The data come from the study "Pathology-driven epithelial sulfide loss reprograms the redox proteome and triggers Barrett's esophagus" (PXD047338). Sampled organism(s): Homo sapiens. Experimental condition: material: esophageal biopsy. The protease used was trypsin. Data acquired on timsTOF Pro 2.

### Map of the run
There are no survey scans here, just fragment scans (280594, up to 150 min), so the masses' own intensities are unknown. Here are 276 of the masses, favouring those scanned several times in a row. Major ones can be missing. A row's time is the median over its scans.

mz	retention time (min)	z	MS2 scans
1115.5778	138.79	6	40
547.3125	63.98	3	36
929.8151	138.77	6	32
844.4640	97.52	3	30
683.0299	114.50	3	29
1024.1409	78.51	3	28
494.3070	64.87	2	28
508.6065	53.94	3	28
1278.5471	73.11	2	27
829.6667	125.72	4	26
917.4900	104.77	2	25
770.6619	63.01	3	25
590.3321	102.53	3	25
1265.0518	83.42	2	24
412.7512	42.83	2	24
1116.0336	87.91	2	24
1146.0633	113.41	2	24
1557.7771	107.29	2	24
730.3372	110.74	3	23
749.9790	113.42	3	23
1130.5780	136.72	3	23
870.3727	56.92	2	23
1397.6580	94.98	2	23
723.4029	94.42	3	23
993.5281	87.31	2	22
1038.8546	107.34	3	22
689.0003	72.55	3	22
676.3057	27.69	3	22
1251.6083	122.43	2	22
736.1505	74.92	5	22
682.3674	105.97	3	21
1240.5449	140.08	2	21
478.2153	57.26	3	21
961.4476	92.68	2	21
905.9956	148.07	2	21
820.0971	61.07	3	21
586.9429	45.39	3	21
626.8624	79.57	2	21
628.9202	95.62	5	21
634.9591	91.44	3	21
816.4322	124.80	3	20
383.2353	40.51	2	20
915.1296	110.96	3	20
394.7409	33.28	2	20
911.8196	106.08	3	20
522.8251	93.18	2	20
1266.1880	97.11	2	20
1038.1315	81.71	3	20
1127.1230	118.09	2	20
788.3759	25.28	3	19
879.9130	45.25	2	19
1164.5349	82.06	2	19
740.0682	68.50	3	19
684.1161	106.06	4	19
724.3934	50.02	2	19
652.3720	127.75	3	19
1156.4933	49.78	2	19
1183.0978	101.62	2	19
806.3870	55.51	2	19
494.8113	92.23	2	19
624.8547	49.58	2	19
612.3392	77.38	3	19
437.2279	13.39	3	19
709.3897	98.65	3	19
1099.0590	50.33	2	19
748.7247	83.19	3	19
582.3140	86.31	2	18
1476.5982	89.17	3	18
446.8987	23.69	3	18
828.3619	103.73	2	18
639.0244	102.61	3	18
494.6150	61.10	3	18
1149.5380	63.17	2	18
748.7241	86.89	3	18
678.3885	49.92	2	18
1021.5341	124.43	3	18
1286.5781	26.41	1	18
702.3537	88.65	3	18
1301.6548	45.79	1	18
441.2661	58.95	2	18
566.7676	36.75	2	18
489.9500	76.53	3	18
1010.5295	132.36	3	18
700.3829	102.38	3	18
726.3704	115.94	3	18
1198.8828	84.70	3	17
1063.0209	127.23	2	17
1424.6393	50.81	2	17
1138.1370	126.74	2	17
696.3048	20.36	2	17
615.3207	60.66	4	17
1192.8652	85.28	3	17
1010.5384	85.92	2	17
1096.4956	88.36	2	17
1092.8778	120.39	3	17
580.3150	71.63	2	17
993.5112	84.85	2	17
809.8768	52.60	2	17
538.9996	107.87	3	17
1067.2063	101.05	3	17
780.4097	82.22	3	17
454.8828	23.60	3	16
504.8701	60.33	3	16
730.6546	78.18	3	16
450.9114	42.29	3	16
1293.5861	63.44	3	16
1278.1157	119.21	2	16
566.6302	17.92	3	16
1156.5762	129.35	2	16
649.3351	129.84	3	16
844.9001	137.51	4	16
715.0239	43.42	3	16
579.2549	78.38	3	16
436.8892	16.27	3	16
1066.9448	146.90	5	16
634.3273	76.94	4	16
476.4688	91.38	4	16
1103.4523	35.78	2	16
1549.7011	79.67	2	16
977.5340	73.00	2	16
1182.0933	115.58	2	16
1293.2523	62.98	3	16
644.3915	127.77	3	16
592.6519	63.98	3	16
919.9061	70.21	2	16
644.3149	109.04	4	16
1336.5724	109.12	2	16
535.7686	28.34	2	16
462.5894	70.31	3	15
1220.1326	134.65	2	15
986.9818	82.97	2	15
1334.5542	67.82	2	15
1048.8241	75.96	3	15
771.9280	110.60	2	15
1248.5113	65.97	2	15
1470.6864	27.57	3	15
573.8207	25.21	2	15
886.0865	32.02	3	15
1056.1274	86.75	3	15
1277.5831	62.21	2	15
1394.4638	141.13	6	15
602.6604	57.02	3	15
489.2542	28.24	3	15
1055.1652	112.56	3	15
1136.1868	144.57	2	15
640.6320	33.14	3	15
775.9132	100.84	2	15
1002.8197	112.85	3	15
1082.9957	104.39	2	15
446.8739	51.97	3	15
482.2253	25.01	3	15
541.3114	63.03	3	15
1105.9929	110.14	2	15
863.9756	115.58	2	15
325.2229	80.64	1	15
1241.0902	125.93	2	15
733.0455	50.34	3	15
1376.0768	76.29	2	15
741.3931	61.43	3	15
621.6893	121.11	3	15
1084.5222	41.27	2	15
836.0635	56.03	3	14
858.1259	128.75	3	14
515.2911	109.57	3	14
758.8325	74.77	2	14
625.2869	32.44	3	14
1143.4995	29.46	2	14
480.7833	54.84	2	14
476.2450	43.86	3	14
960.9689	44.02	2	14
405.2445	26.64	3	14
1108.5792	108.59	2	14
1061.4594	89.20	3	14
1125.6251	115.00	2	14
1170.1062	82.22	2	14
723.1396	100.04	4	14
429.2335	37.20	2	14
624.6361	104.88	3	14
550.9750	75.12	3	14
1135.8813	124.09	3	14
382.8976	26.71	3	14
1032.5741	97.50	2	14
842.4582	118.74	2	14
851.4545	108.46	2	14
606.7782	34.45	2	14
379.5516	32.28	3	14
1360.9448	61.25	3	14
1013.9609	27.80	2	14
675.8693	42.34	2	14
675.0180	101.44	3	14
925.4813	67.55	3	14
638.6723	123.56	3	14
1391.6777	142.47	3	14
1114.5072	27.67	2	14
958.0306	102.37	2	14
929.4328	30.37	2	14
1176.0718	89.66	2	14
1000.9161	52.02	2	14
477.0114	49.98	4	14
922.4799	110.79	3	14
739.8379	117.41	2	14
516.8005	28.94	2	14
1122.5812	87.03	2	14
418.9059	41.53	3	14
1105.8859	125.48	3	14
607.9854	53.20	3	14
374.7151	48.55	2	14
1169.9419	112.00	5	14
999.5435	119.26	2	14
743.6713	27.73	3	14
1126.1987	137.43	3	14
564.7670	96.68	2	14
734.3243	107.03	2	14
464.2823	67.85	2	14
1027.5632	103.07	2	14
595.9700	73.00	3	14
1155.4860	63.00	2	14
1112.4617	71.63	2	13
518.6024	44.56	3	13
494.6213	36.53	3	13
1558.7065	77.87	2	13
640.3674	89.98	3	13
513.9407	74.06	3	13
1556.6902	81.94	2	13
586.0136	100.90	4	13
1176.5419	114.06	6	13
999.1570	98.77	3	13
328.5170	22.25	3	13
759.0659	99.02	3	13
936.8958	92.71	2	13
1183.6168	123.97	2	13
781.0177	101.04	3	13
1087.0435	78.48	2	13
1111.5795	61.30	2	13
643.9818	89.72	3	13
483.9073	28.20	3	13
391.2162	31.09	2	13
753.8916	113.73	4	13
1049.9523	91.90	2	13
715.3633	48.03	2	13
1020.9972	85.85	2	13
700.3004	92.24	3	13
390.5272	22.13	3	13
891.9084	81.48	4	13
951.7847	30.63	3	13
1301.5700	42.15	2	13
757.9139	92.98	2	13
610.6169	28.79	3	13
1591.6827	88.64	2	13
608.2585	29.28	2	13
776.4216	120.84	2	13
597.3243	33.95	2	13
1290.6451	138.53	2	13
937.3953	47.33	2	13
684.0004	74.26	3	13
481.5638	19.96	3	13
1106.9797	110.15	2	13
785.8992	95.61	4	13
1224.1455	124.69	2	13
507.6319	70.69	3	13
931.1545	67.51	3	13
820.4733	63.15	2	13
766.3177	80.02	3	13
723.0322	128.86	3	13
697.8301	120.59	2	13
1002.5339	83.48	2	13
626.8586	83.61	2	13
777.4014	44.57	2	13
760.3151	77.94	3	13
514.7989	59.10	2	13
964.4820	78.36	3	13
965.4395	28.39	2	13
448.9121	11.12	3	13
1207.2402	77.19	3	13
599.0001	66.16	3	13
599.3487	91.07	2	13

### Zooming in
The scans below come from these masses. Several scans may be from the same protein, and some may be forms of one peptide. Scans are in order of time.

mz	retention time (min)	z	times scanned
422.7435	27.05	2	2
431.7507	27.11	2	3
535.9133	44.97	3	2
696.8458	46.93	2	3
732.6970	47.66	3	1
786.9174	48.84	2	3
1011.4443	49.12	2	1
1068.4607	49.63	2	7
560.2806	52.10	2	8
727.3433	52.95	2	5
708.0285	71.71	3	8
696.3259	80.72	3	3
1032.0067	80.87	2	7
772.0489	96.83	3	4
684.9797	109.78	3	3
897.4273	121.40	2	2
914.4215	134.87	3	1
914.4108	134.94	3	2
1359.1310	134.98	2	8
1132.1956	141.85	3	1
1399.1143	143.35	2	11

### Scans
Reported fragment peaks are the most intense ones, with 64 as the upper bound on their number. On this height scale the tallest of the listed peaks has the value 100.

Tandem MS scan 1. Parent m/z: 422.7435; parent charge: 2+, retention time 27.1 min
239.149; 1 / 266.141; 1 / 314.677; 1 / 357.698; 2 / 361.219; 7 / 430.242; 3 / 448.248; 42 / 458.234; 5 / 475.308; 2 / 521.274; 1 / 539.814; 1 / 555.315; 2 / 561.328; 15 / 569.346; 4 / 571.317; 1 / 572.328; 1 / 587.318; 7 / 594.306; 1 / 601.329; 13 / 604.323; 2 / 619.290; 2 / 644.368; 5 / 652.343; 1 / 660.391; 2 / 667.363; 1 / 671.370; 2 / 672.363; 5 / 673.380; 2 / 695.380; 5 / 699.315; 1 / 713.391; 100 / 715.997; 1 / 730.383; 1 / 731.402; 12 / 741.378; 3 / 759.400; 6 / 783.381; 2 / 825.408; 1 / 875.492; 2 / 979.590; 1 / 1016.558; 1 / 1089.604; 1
Rank 1: IST(-h2o)ISSVR [highly likely] / IS(-h2o)TISSVR [less likely]
These differ only in where the modification sits.
From: Desmoplakin (DSP, P15924)
What each peak is for the leading candidate: y7-NH3^2 (357.698) | y3 (361.219) | y4-H2O (430.242) | y4 (448.248) | y5 (561.328) | b6 (571.317) | y6 (644.368) | y7-H2O (713.391) | y7 (731.402)

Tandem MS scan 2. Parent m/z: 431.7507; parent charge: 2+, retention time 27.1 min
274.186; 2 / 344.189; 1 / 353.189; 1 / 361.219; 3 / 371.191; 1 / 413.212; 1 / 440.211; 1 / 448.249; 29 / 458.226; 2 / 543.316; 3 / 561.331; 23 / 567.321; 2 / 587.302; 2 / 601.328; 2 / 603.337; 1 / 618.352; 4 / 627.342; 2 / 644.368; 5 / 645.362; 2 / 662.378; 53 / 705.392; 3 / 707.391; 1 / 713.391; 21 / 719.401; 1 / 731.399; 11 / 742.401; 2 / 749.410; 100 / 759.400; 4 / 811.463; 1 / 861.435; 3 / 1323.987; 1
Compared with scan 1, this peptide measures about 18.01 Da heavier. The peaks in common include scan 1's y3, y4 and y5. Moved by the same mass: that scan's y6 to 662.378, y7 to 749.410.
Rank 1: ISTISSVR [almost certain]
From: Desmoplakin (DSP, P15924)
What each peak is: y2 (274.186) | y3-NH3 (344.189) | y3 (361.219) | y4 (448.249) | y5-H2O (543.316) | y5 (561.331) | y6-H2O (644.368) | y6 (662.378) | y7-H2O (731.399) | y7 (749.410)

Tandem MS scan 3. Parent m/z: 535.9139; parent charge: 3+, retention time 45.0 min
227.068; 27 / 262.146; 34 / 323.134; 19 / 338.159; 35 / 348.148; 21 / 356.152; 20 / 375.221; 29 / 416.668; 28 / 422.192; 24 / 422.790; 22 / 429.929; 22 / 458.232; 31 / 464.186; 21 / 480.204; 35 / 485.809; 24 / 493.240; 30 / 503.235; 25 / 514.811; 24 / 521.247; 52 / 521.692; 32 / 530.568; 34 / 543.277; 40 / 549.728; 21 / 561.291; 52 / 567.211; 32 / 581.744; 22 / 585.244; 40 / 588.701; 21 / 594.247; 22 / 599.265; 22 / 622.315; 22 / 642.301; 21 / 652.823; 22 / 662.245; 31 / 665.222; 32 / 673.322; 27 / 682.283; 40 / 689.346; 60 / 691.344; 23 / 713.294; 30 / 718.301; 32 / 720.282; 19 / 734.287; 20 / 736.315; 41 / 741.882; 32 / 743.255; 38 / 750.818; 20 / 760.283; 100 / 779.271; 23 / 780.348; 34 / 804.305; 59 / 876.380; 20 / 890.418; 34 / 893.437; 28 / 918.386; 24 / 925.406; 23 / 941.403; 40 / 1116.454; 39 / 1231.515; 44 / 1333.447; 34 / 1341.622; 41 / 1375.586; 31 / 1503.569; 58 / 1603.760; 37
Rank 1: KTGSQYDIQDAIDK plus an aluminium ion in place of three protons (+23.958 Da), site not determined [about even]
From: Desmoplakin (DSP, P15924), if the peptide is right
What each peak is: y3 (375.221) | y5-H2O (543.277) | y5 (561.291) | y6 (689.346) | b7 (804.305) | y8 (941.403) | b11 (1231.515)

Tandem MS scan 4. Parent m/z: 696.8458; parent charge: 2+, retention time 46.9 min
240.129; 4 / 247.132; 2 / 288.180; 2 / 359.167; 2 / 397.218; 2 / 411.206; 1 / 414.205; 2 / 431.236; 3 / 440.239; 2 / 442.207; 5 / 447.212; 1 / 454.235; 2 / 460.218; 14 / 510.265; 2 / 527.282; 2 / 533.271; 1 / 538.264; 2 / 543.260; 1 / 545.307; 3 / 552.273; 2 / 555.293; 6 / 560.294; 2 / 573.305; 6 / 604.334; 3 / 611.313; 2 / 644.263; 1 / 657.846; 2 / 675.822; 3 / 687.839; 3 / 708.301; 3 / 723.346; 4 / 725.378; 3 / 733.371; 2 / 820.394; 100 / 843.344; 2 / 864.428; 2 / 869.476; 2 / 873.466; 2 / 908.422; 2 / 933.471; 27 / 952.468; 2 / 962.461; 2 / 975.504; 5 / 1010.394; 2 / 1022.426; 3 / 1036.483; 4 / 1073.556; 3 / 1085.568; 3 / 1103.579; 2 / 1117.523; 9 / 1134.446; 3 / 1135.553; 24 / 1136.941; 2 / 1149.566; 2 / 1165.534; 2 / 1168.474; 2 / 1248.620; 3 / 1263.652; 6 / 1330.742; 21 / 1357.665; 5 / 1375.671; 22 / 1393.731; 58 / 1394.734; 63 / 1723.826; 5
Rank 1: EKW(ox)LPYEAGQR [highly likely]
From: Desmoplakin (DSP, P15924)
What each peak is: y4-NH3 (414.205) | y4 (431.236) | b3-H2O (442.207) | b3 (460.218) | y5-NH3 (543.260) | a4 (545.307) | b4-H2O (555.293) | b4 (573.305) | precursor-H2O^2 (687.839) | y6 (723.346) | y7 (820.394) | y8 (933.471) | b7 (962.461) | y9 (1135.553) | y10 (1263.652)

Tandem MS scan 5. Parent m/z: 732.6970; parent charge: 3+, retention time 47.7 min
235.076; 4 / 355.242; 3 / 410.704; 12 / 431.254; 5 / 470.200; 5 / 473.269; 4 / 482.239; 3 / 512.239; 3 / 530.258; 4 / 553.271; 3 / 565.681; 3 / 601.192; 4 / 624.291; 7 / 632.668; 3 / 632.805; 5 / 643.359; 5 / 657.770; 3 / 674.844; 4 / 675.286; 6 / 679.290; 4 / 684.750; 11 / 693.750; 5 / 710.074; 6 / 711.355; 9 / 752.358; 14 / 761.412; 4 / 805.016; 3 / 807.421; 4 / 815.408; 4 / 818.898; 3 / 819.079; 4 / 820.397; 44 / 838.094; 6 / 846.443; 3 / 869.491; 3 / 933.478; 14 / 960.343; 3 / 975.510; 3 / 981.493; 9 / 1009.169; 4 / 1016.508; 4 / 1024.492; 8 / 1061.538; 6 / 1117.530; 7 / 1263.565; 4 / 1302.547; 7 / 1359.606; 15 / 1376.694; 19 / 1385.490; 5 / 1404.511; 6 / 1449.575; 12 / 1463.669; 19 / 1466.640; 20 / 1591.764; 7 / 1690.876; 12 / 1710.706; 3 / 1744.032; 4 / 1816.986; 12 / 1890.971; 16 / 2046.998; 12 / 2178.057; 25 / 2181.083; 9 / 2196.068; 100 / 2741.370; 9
Rank 1: M(ox)SAAEAVKEKW(ox)LPYEAGQR [about even]
From: Desmoplakin (DSP, P15924), if the peptide is right
What each peak is: b2 (235.076) | y7^2 (410.704) | b14^2 (818.898) | y7 (820.397) | y8 (933.478) | y17^2 (981.493) | y18-NH3^2 (1016.508) | b10 (1061.538) | y9-H2O (1117.530) | b12 (1376.694) | y14 (1690.876) | y16 (1890.971) | precursor (2196.068)

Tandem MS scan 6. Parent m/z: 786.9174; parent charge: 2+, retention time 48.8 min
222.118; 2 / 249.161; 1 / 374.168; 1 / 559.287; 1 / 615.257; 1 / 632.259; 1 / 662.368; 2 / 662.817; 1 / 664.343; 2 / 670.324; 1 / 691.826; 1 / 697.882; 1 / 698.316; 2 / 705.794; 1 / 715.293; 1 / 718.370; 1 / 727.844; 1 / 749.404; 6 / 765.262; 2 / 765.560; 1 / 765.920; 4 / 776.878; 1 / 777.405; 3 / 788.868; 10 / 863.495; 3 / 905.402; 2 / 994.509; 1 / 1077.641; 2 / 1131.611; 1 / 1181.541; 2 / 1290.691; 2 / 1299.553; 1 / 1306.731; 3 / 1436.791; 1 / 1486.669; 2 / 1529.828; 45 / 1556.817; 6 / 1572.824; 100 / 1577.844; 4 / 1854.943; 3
Rank 1: HESVSK(carb)ISTISSVR [less likely]
From: Desmoplakin (DSP, P15924), if the peptide is right
What each peak is: y7 (749.404) | b9-H2O (994.509) | y12 (1306.731) | precursor (1572.824)

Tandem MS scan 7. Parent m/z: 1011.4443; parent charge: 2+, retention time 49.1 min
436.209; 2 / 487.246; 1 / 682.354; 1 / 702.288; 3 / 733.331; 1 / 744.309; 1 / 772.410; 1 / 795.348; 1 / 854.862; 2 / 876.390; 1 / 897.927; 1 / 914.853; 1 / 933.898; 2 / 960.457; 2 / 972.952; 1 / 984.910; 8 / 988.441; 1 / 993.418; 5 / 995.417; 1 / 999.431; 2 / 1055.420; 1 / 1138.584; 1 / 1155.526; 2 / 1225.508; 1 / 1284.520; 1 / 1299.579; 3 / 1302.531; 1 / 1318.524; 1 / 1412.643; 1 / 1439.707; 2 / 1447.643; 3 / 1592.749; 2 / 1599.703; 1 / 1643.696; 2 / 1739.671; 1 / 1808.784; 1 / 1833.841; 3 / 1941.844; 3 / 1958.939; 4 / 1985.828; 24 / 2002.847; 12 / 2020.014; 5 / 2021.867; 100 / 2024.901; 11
Rank 1: GVGTSSSM(ox)GSGVSDDVFSSSR [highly likely]
From: Desmoplakin (DSP, P15924)
What each peak is: y4 (436.209) | y6 (682.354) | y9 (999.431) | y11 (1155.526) | b14 (1225.508) | y13 (1299.579) | y18 (1808.784) | precursor (2021.867)

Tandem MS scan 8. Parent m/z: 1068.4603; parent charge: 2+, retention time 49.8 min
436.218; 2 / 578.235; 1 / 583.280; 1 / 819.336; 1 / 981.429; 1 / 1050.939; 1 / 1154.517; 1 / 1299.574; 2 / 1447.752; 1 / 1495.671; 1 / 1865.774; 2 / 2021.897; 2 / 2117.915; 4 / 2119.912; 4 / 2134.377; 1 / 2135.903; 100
Rank 1: NGVGTSSSM(ox)GSGVSDDVFSSSR [about even]
From: Desmoplakin (DSP, P15924), if the peptide is right
What each peak is: y4 (436.218) | y5 (583.280) | b9-H2O (819.336) | y9-H2O (981.429) | y13 (1299.574) | y19 (1865.774) | precursor (2135.903)

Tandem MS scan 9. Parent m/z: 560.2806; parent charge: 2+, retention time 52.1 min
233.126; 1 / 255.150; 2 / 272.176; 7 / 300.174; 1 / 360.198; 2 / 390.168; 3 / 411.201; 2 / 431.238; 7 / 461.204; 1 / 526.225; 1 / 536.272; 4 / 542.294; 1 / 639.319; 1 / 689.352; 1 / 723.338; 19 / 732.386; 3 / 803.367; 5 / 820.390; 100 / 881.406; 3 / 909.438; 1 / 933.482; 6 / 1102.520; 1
Compared with scan 4, the neutral mass is about 273.13 Da lighter. The peaks in common include that scan's y4, y6, y7 and y8. Shifted by that mass: that scan's b4 to 300.174 (b2 here).
Rank 1: WLPYEAGQR [almost certain]
From: Desmoplakin (DSP, P15924)
What each peak is: a2 (272.176) | b2 (300.174) | y3 (360.198) | int(PYE) (390.168) | y4 (431.238) | int(PYEA) (461.204) | y6 (723.338) | y7-NH3 (803.367) | y7 (820.390) | y8 (933.482)

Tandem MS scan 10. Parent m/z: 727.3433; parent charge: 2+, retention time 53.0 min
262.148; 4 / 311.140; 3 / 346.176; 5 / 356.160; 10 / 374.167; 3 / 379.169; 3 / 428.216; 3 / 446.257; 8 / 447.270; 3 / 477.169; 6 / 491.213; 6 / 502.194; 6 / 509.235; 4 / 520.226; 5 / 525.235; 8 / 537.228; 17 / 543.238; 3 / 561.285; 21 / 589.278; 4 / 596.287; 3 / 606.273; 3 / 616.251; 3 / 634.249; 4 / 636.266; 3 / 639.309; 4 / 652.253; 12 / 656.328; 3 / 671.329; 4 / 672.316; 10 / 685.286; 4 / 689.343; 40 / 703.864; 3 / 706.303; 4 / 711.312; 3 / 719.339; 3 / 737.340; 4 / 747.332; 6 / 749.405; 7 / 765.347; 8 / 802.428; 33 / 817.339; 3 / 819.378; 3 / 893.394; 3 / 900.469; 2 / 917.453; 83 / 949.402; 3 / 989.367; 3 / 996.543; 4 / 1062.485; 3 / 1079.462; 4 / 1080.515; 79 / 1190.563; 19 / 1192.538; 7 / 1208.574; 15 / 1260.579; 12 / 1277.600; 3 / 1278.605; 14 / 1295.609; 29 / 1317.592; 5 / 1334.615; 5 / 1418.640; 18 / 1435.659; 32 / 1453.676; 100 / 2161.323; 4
Rank 1: TGSQYDIQDAIDK [almost certain]
From: Desmoplakin (DSP, P15924)
What each peak is: b4 (374.167) | y4 (446.257) | a5 (509.235) | b5 (537.228) | y5 (561.285) | b6-H2O (634.249) | y11-H2O^2 (639.309) | b6 (652.253) | y6-H2O (671.329) | y6-NH3 (672.316) | y6 (689.343) | a7 (737.340) | b7-H2O (747.332) | b7 (765.347) | y7 (802.428) | b8 (893.394) | y8 (917.453) | b10 (1079.462) | y9 (1080.515) | y10-H2O (1190.563) | b11 (1192.538) | y10 (1208.574) | y11-H2O (1277.600) | y11 (1295.609) | y12-H2O (1334.615) | precursor (1453.676)

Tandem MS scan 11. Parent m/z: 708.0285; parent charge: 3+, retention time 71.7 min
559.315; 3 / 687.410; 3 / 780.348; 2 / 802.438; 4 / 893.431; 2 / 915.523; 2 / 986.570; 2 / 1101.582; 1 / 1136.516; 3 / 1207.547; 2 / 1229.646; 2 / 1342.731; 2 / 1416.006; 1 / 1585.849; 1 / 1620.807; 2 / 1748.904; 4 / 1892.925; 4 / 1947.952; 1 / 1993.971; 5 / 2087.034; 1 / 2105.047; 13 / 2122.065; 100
Rank 1: KTGSQYDIQDAIDKGLVDR [almost certain]
From: Desmoplakin (DSP, P15924)
What each peak is: y5 (559.315) | y6 (687.410) | b7 (780.348) | y7 (802.438) | b8 (893.431) | y8 (915.523) | y9 (986.570) | y10 (1101.582) | b10 (1136.516) | b11 (1207.547) | y11 (1229.646) | y12 (1342.731) | y17 (1892.925) | b18 (1947.952) | y18 (1993.971) | precursor (2122.065)

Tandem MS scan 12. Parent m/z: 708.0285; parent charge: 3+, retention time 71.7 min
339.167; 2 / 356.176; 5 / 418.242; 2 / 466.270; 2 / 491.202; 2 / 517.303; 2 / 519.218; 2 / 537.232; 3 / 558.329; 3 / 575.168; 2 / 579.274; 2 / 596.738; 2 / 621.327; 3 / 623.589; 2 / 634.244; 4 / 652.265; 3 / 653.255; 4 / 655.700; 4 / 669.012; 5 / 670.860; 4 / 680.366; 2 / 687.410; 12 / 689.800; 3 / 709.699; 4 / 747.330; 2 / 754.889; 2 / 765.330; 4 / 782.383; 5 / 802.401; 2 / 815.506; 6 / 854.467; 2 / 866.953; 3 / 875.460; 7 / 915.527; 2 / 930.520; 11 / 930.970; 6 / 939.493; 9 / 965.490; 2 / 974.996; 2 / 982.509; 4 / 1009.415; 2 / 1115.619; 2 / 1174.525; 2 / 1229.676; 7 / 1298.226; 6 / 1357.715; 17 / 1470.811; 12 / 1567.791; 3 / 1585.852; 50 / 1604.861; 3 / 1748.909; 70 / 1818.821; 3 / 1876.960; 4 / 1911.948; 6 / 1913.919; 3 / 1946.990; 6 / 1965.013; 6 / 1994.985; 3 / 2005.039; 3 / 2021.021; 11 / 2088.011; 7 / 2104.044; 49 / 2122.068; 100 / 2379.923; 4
Compared with scan 10, this peptide measures about 668.39 Da heavier. Shared peaks include scan 10's b5, b6 and b7. Moved by the same mass: scan 10's y5 to 1229.676 (y11 here), y7 to 1470.811 (y13 here), y8 to 1585.852 (y14 here), y9 to 1748.909 (y15 here), y10 to 1876.960 (y16 here).
Rank 1: TGSQYDIQDAIDKGLVDRK [almost certain]
From: Desmoplakin (DSP, P15924)
What each peak is: y3 (418.242) | y4 (517.303) | b5-H2O (519.218) | b5 (537.232) | b6-H2O (634.244) | b6 (652.265) | y12-NH3^2 (670.860) | y6 (687.410) | b7-H2O (747.330) | b7 (765.330) | y7 (815.506) | y8 (930.520) | y17^2 (982.509) | b11-H2O (1174.525) | y11 (1229.676) | y13 (1470.811) | y14 (1585.852) | y15 (1748.909) | y16 (1876.960) | y17-NH3 (1946.990) | y18 (2021.021) | precursor (2122.068)

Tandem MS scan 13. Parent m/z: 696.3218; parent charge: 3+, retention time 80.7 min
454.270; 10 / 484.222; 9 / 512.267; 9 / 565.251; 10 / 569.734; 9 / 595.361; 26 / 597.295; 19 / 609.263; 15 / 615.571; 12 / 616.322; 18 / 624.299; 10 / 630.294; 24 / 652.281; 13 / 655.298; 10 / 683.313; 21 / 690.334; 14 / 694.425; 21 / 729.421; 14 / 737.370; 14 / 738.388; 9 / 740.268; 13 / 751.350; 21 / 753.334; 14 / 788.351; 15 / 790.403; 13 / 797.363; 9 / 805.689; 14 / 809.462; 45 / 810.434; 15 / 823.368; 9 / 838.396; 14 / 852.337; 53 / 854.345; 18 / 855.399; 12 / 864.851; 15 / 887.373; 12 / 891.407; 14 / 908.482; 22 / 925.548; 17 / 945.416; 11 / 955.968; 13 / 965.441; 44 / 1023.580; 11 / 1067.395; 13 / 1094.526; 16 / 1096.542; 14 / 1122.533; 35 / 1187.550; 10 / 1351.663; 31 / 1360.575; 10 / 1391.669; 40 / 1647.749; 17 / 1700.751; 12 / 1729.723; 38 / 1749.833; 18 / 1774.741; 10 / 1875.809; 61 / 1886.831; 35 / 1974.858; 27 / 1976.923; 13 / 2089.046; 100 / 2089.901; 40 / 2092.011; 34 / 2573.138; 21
Rank 1: LSLQDAVSQGVIDQDM(ox)ATR plus an aluminium ion in place of three protons (+23.958 Da), site not determined [highly likely]
From: Desmoplakin (DSP, P15924)
What each peak is: y5 (609.263) | b6 (652.281) | precursor-H2O^3 (690.334) | b7 (751.350) | y7-CH4SO (788.351) | y15^2 (823.368) | b8 (838.396) | y7 (852.337) | y16^2 (887.373) | y8 (965.441) | b11 (1122.533) | y17 (1886.831)

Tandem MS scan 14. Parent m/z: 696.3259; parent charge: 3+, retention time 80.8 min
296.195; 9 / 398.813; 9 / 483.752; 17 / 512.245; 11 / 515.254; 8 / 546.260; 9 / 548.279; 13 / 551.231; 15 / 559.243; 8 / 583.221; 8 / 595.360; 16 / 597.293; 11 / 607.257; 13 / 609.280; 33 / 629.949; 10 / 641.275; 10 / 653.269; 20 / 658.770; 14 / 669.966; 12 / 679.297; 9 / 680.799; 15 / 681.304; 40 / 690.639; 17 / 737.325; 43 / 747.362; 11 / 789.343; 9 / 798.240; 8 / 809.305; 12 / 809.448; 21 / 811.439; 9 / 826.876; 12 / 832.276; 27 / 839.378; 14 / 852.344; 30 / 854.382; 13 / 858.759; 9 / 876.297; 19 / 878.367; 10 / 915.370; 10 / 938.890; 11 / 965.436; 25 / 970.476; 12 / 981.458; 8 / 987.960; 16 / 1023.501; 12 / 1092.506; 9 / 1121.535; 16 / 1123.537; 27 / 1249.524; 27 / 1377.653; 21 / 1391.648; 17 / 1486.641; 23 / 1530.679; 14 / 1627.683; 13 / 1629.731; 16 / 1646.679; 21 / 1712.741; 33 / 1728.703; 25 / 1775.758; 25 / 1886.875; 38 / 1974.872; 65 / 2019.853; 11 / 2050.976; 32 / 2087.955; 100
Rank 1: none found

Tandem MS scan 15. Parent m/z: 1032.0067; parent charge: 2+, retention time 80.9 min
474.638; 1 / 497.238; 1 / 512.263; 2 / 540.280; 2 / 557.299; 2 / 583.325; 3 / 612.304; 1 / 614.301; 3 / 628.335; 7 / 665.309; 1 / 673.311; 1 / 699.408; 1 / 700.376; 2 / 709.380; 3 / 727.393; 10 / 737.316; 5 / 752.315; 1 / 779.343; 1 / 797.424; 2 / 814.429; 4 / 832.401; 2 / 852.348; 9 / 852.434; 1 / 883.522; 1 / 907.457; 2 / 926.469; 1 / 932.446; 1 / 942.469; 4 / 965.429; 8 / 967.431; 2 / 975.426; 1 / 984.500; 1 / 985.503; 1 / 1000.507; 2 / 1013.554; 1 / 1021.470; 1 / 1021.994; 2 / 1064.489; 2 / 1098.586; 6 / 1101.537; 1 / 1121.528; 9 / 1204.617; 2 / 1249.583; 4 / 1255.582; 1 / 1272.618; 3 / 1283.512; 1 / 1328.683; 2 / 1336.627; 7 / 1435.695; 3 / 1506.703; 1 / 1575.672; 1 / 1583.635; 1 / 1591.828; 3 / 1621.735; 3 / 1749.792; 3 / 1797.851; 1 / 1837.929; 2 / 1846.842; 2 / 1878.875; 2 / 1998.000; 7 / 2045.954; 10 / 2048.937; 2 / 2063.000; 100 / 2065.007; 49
Relative to scan 13, the neutral mass is about 23.94 Da lighter. Shared peaks include scan 13's y7 and y8. Shifted by that mass: scan 13's b6 to 628.335, b7 to 727.393, b11 to 1098.586.
Rank 1: LSLQDAVSQGVIDQDM(ox)ATR [almost certain]
From: Desmoplakin (DSP, P15924)
What each peak is: b5 (557.299) | b6 (628.335) | b7-H2O (709.380) | b7 (727.393) | y6 (737.316) | b8 (814.429) | y7 (852.348) | y8 (965.429) | y9-CH4SO (1000.507) | y9 (1064.489) | b11 (1098.586) | y10 (1121.528) | y11 (1249.583) | y12-CH4SO (1272.618) | y12 (1336.627) | y13 (1435.695) | y14 (1506.703) | y15 (1621.735) | y16 (1749.792) | precursor (2063.000)

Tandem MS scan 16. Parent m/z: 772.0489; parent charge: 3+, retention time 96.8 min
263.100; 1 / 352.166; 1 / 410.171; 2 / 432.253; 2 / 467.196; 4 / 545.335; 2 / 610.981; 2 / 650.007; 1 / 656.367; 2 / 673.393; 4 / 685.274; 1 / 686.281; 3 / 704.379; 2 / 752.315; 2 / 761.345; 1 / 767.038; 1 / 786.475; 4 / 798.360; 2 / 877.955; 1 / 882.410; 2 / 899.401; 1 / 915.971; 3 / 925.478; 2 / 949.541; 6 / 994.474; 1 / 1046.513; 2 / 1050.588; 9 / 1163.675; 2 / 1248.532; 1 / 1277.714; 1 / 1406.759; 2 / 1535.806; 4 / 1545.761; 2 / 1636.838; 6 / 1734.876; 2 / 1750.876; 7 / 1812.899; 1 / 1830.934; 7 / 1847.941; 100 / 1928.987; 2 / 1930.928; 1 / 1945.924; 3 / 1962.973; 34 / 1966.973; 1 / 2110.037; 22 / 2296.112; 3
Rank 1: GFFDPNTEENLTYLQLKER [almost certain]
From: Desmoplakin (DSP, P15924)
What each peak is: int(FD) (263.100) | b3 (352.166) | int(FFD) (410.171) | y3 (432.253) | b4 (467.196) | y4 (545.335) | y5-NH3 (656.367) | y5 (673.393) | int(PNTEEN) (685.274) | y6 (786.475) | y15-NH3^2 (915.971) | y7 (949.541) | y17-H2O^2 (1046.513) | y8 (1050.588) | y9 (1163.675) | y10 (1277.714) | y11 (1406.759) | y12 (1535.806) | y13 (1636.838) | y14 (1750.876) | y15-NH3 (1830.934) | y15 (1847.941) | y16-NH3 (1945.924) | y16 (1962.973) | y17 (2110.037)

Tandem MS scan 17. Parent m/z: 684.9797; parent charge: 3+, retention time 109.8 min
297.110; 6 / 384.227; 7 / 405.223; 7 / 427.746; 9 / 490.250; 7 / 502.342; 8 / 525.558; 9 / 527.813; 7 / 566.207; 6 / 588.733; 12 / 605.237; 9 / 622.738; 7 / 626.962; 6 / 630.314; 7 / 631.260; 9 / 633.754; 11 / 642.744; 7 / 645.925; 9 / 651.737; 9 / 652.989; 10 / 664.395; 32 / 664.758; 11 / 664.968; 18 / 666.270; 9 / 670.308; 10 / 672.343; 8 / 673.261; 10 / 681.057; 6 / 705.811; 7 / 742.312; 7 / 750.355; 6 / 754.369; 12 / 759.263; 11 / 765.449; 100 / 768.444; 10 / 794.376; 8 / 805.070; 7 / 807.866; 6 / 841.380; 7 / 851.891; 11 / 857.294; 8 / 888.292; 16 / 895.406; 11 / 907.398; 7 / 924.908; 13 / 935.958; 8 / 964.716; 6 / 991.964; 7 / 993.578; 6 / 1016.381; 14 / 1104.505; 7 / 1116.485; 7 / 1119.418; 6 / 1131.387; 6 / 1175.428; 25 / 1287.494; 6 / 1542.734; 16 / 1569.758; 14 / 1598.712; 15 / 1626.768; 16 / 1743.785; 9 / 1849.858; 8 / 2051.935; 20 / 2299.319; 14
Rank 1: GFFDPNTEENLTYLQLK + an aluminium ion in place of three protons (+23.958 Da) (site open) [about even]
From: Desmoplakin (DSP, P15924), if the peptide is right
What each peak is: y5 (664.395) | y6 (765.449) | b10 (1175.428)

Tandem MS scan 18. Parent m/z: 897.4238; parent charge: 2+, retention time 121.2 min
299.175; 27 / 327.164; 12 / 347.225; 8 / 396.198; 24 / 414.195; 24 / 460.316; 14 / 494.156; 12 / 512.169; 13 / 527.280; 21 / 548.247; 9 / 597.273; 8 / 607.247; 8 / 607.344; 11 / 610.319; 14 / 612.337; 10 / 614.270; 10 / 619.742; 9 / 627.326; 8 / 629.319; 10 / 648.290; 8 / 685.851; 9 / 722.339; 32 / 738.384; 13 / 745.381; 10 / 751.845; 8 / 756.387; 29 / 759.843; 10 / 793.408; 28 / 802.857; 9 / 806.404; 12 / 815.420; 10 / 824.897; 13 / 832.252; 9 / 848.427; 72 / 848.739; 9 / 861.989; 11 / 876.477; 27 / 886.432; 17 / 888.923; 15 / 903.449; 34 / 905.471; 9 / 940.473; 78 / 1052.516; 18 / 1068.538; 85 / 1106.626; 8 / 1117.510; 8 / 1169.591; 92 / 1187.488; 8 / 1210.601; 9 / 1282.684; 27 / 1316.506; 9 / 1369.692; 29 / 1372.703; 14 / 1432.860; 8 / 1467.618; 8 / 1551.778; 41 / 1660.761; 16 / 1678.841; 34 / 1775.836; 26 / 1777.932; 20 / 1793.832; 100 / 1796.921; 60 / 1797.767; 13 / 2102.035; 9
Rank 1: S(ph)GSLSLTQFADM(ox)ISLK [about even] / SGS(ph)LSLTQFADM(ox)ISLK [about even]
These differ only in where the modification sits.
From: Desmoplakin (DSP, P15924)
What each peak is for the leading candidate: b4-H3PO4 (327.164) | y3 (347.225) | b5-H3PO4 (414.195) | y4 (460.316) | b5-H2O (494.156) | b5 (512.169) | b6-H3PO4 (527.280) | b6-H2O (607.247) | y5 (607.344) | b8-H3PO4 (756.387) | y7 (793.408) | precursor-H3PO4^2 (848.427) | y8-CH4SO (876.477) | precursor-NH3^2 (888.923) | b9-H3PO4 (903.449) | y8 (940.473) | y9 (1068.538) | y10 (1169.591) | b11 (1187.488) | y11 (1282.684) | b12-H2O (1316.506) | y12 (1369.692) | y14-H2O (1551.778) | precursor (1793.832)

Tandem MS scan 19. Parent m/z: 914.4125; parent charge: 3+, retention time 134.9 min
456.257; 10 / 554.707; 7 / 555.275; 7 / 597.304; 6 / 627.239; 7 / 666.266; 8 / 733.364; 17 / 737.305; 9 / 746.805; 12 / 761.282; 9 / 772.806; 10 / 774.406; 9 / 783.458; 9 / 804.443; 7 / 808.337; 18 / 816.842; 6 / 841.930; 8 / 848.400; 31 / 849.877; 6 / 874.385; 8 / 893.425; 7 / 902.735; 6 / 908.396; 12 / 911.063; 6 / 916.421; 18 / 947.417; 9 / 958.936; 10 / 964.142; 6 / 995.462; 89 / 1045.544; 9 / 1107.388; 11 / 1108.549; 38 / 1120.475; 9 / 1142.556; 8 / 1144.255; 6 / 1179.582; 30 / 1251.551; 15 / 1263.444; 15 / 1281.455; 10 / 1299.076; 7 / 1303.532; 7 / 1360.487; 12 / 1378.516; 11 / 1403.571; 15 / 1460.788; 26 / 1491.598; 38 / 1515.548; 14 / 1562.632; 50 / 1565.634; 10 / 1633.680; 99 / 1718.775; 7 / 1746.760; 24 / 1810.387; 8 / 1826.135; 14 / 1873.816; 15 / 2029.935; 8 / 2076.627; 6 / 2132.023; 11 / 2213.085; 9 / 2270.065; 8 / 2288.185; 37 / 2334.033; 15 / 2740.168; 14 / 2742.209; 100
Rank 1: SSSFSDTLEESSPIAAIFDTENLEK + an aluminium ion in place of three protons (+23.958 Da) (site open) [highly likely]
From: Desmoplakin (DSP, P15924)
What each peak is: y6 (733.364) | y14^2 (774.406) | y7 (848.400) | precursor-H2O^3 (908.396) | y17^2 (958.936) | y8 (995.462) | b10 (1107.388) | y9 (1108.549) | y10 (1179.582) | b12-H2O (1263.444) | b12 (1281.455) | b13-H2O (1360.487) | b13 (1378.516) | b14 (1491.598) | b15 (1562.632) | b16 (1633.680) | b17 (1746.760) | y18 (2029.935)

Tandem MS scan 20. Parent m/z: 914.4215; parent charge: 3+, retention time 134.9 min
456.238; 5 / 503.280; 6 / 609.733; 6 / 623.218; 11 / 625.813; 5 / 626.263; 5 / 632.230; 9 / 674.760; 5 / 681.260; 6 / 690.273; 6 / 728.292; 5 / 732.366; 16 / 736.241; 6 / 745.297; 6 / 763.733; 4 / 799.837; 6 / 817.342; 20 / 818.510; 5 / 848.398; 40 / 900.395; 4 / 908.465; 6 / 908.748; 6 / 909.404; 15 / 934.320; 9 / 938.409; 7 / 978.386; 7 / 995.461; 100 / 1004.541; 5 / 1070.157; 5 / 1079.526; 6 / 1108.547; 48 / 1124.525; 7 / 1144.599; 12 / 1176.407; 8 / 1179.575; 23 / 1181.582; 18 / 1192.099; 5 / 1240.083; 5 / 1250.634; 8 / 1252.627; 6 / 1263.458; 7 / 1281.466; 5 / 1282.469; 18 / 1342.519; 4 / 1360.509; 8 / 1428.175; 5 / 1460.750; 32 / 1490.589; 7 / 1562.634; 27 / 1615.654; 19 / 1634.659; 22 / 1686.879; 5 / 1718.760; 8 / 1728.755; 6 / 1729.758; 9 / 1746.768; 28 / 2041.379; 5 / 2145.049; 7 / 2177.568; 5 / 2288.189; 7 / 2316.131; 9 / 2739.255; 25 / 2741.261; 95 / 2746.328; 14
Rank 1: SSSFSDTLEESSPIAAIFDTENLEK with an aluminium ion in place of three protons (+23.958 Da); the site is not settled [about even]
From: Desmoplakin (DSP, P15924), if the peptide is right
What each peak is: y4 (503.280) | y11^2 (625.813) | b7 (736.241) | y7 (848.398) | precursor-NH3^3 (908.748) | y8 (995.461) | y9 (1108.547) | b11-H2O (1176.407) | y10 (1179.575) | y11 (1250.634) | b12-H2O (1263.458) | b12 (1281.466) | b13-H2O (1360.509) | y13 (1460.750) | b15 (1562.634) | b16-H2O (1615.654) | a17 (1718.760) | b17-H2O (1728.755) | b17-H2O 13C (1729.758) | b17 (1746.768)

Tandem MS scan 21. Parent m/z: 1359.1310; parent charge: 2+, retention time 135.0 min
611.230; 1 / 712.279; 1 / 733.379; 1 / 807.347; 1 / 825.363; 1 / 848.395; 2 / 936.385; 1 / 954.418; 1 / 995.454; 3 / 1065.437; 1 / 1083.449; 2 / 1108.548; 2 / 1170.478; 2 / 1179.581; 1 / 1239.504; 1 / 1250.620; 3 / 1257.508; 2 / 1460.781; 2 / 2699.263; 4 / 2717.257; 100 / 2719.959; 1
Against scan 19, the neutral mass is about 23.97 Da lighter. The peaks in common include that scan's y6, y7, y8, y9 and y10. Shifted by that mass: scan 19's b12 to 1257.508.
Rank 1: SSSFSDTLEESSPIAAIFDTENLEK [almost certain]
From: Desmoplakin (DSP, P15924)
What each peak is: b6 (611.230) | b7 (712.279) | y6 (733.379) | b8-H2O (807.347) | b8 (825.363) | y7 (848.395) | b9-H2O (936.385) | b9 (954.418) | y8 (995.454) | b10-H2O (1065.437) | b10 (1083.449) | y9 (1108.548) | b11 (1170.478) | y10 (1179.581) | b12-H2O (1239.504) | y11 (1250.620) | b12 (1257.508) | y13 (1460.781) | precursor (2717.257)

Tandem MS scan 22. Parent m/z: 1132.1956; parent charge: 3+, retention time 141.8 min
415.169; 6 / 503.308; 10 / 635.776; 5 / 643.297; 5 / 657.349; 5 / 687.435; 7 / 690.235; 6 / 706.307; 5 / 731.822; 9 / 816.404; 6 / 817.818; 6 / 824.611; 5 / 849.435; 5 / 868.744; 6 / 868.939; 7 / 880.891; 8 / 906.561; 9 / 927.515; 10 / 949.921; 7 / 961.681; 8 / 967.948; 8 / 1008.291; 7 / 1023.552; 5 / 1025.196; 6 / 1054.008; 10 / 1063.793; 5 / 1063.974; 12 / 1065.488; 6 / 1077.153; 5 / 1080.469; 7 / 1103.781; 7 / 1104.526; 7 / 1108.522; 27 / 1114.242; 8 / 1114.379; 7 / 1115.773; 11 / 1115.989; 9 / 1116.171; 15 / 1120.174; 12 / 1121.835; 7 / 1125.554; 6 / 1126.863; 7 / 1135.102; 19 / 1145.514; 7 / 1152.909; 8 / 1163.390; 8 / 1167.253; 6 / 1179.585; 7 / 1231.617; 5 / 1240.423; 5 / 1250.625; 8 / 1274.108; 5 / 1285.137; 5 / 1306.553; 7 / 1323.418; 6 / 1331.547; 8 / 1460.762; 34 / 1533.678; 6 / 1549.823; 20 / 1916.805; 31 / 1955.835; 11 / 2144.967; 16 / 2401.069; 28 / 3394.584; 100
Rank 1: NLTIRSSSFS(ph)DTLEESSPIAAIFDTENLEK [less likely] / NLTIRSSS(ph)FSDTLEESSPIAAIFDTENLEK [less likely] / NLTIRSS(ph)SFSDTLEESSPIAAIFDTENLEK [less likely] / NLTIRS(ph)SSFSDTLEESSPIAAIFDTENLEK [less likely]
These differ only in where the modification sits.
From: Desmoplakin (DSP, P15924), if the peptide is right
What each peak is for the leading candidate: b11-H2O^2 (635.776) | b15^2 (880.891) | y19^2 (1054.008) | b19-H2O^2 (1063.974) | b20^2 (1108.522) | y10 (1179.585) | y11 (1250.625) | b23^2 (1274.108) | y13 (1460.762) | b17-H2O (1916.805) | b19 (2144.967) | precursor (3394.584)

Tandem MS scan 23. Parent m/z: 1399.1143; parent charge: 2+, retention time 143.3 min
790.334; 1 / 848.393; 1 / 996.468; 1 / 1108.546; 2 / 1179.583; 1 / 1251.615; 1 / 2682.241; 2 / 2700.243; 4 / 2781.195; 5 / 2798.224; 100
Rank 1: SSSFSDTLEESS(ph)PIAAIFDTENLEK [less likely] / SSSFSDTLEES(ph)SPIAAIFDTENLEK [less likely]
These differ only in where the modification sits.
From: Desmoplakin (DSP, P15924), if the peptide is right
What each peak is for the leading candidate: y7 (848.393) | y9 (1108.546) | y10 (1179.583)

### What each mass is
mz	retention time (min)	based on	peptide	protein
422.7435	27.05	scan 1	IST(-h2o)ISSVR (site uncertain)	DSP
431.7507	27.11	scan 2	ISTISSVR	DSP
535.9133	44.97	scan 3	KTGSQYDIQDAIDK with an aluminium ion in place of three protons (+23.958 Da) (unlocalised) (only a guess)	DSP, if the peptide is right
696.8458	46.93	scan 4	EKW(ox)LPYEAGQR	DSP
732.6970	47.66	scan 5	M(ox)SAAEAVKEKW(ox)LPYEAGQR (only a guess)	DSP, if the peptide is right
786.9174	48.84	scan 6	HESVSK(carb)ISTISSVR (only a guess)	DSP, if the peptide is right
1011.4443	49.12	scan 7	GVGTSSSM(ox)GSGVSDDVFSSSR	DSP
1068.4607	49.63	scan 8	NGVGTSSSM(ox)GSGVSDDVFSSSR (uncertain)	DSP, if the peptide is right
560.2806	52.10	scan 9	WLPYEAGQR	DSP
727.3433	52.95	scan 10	TGSQYDIQDAIDK	DSP
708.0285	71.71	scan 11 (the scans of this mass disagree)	KTGSQYDIQDAIDKGLVDR	DSP
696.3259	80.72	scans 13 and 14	LSLQDAVSQGVIDQDM(ox)ATR + an aluminium ion in place of three protons (+23.958 Da) (site open)	DSP
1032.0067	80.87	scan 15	LSLQDAVSQGVIDQDM(ox)ATR	DSP
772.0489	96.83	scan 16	GFFDPNTEENLTYLQLKER	DSP
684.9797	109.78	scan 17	GFFDPNTEENLTYLQLK + an aluminium ion in place of three protons (+23.958 Da) (site open) (only a guess)	DSP, if the peptide is right
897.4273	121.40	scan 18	S(ph)GSLSLTQFADM(ox)ISLK (site uncertain)	DSP
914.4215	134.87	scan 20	SSSFSDTLEESSPIAAIFDTENLEK with an aluminium ion in place of three protons (+23.958 Da); the site is not settled (only a guess)	DSP, if the peptide is right
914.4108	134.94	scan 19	SSSFSDTLEESSPIAAIFDTENLEK with an aluminium ion in place of three protons (+23.958 Da) (unlocalised)	DSP
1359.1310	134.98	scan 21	SSSFSDTLEESSPIAAIFDTENLEK	DSP
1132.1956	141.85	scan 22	NLTIRSSSFS(ph)DTLEESSPIAAIFDTENLEK (only a guess)	DSP, if the peptide is right
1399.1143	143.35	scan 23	SSSFSDTLEESS(ph)PIAAIFDTENLEK (only a guess)	DSP, if the peptide is right

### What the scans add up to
- Scans 1, 2, 4, 7, 9, 10, 11, 12, 13, 15, 16, 18, 19 and 21: 11 peptides of Desmoplakin (DSP, P15924). These scans cover residues 2414-2432, 2523-2542, 2549-2564, 2566-2586, 2593-2600, 2606-2630, 2669-2687 and 2715-2725 of its 2871 residues. Scans 3, 5, 6, 8, 17, 20, 22 and 23 may belong here too.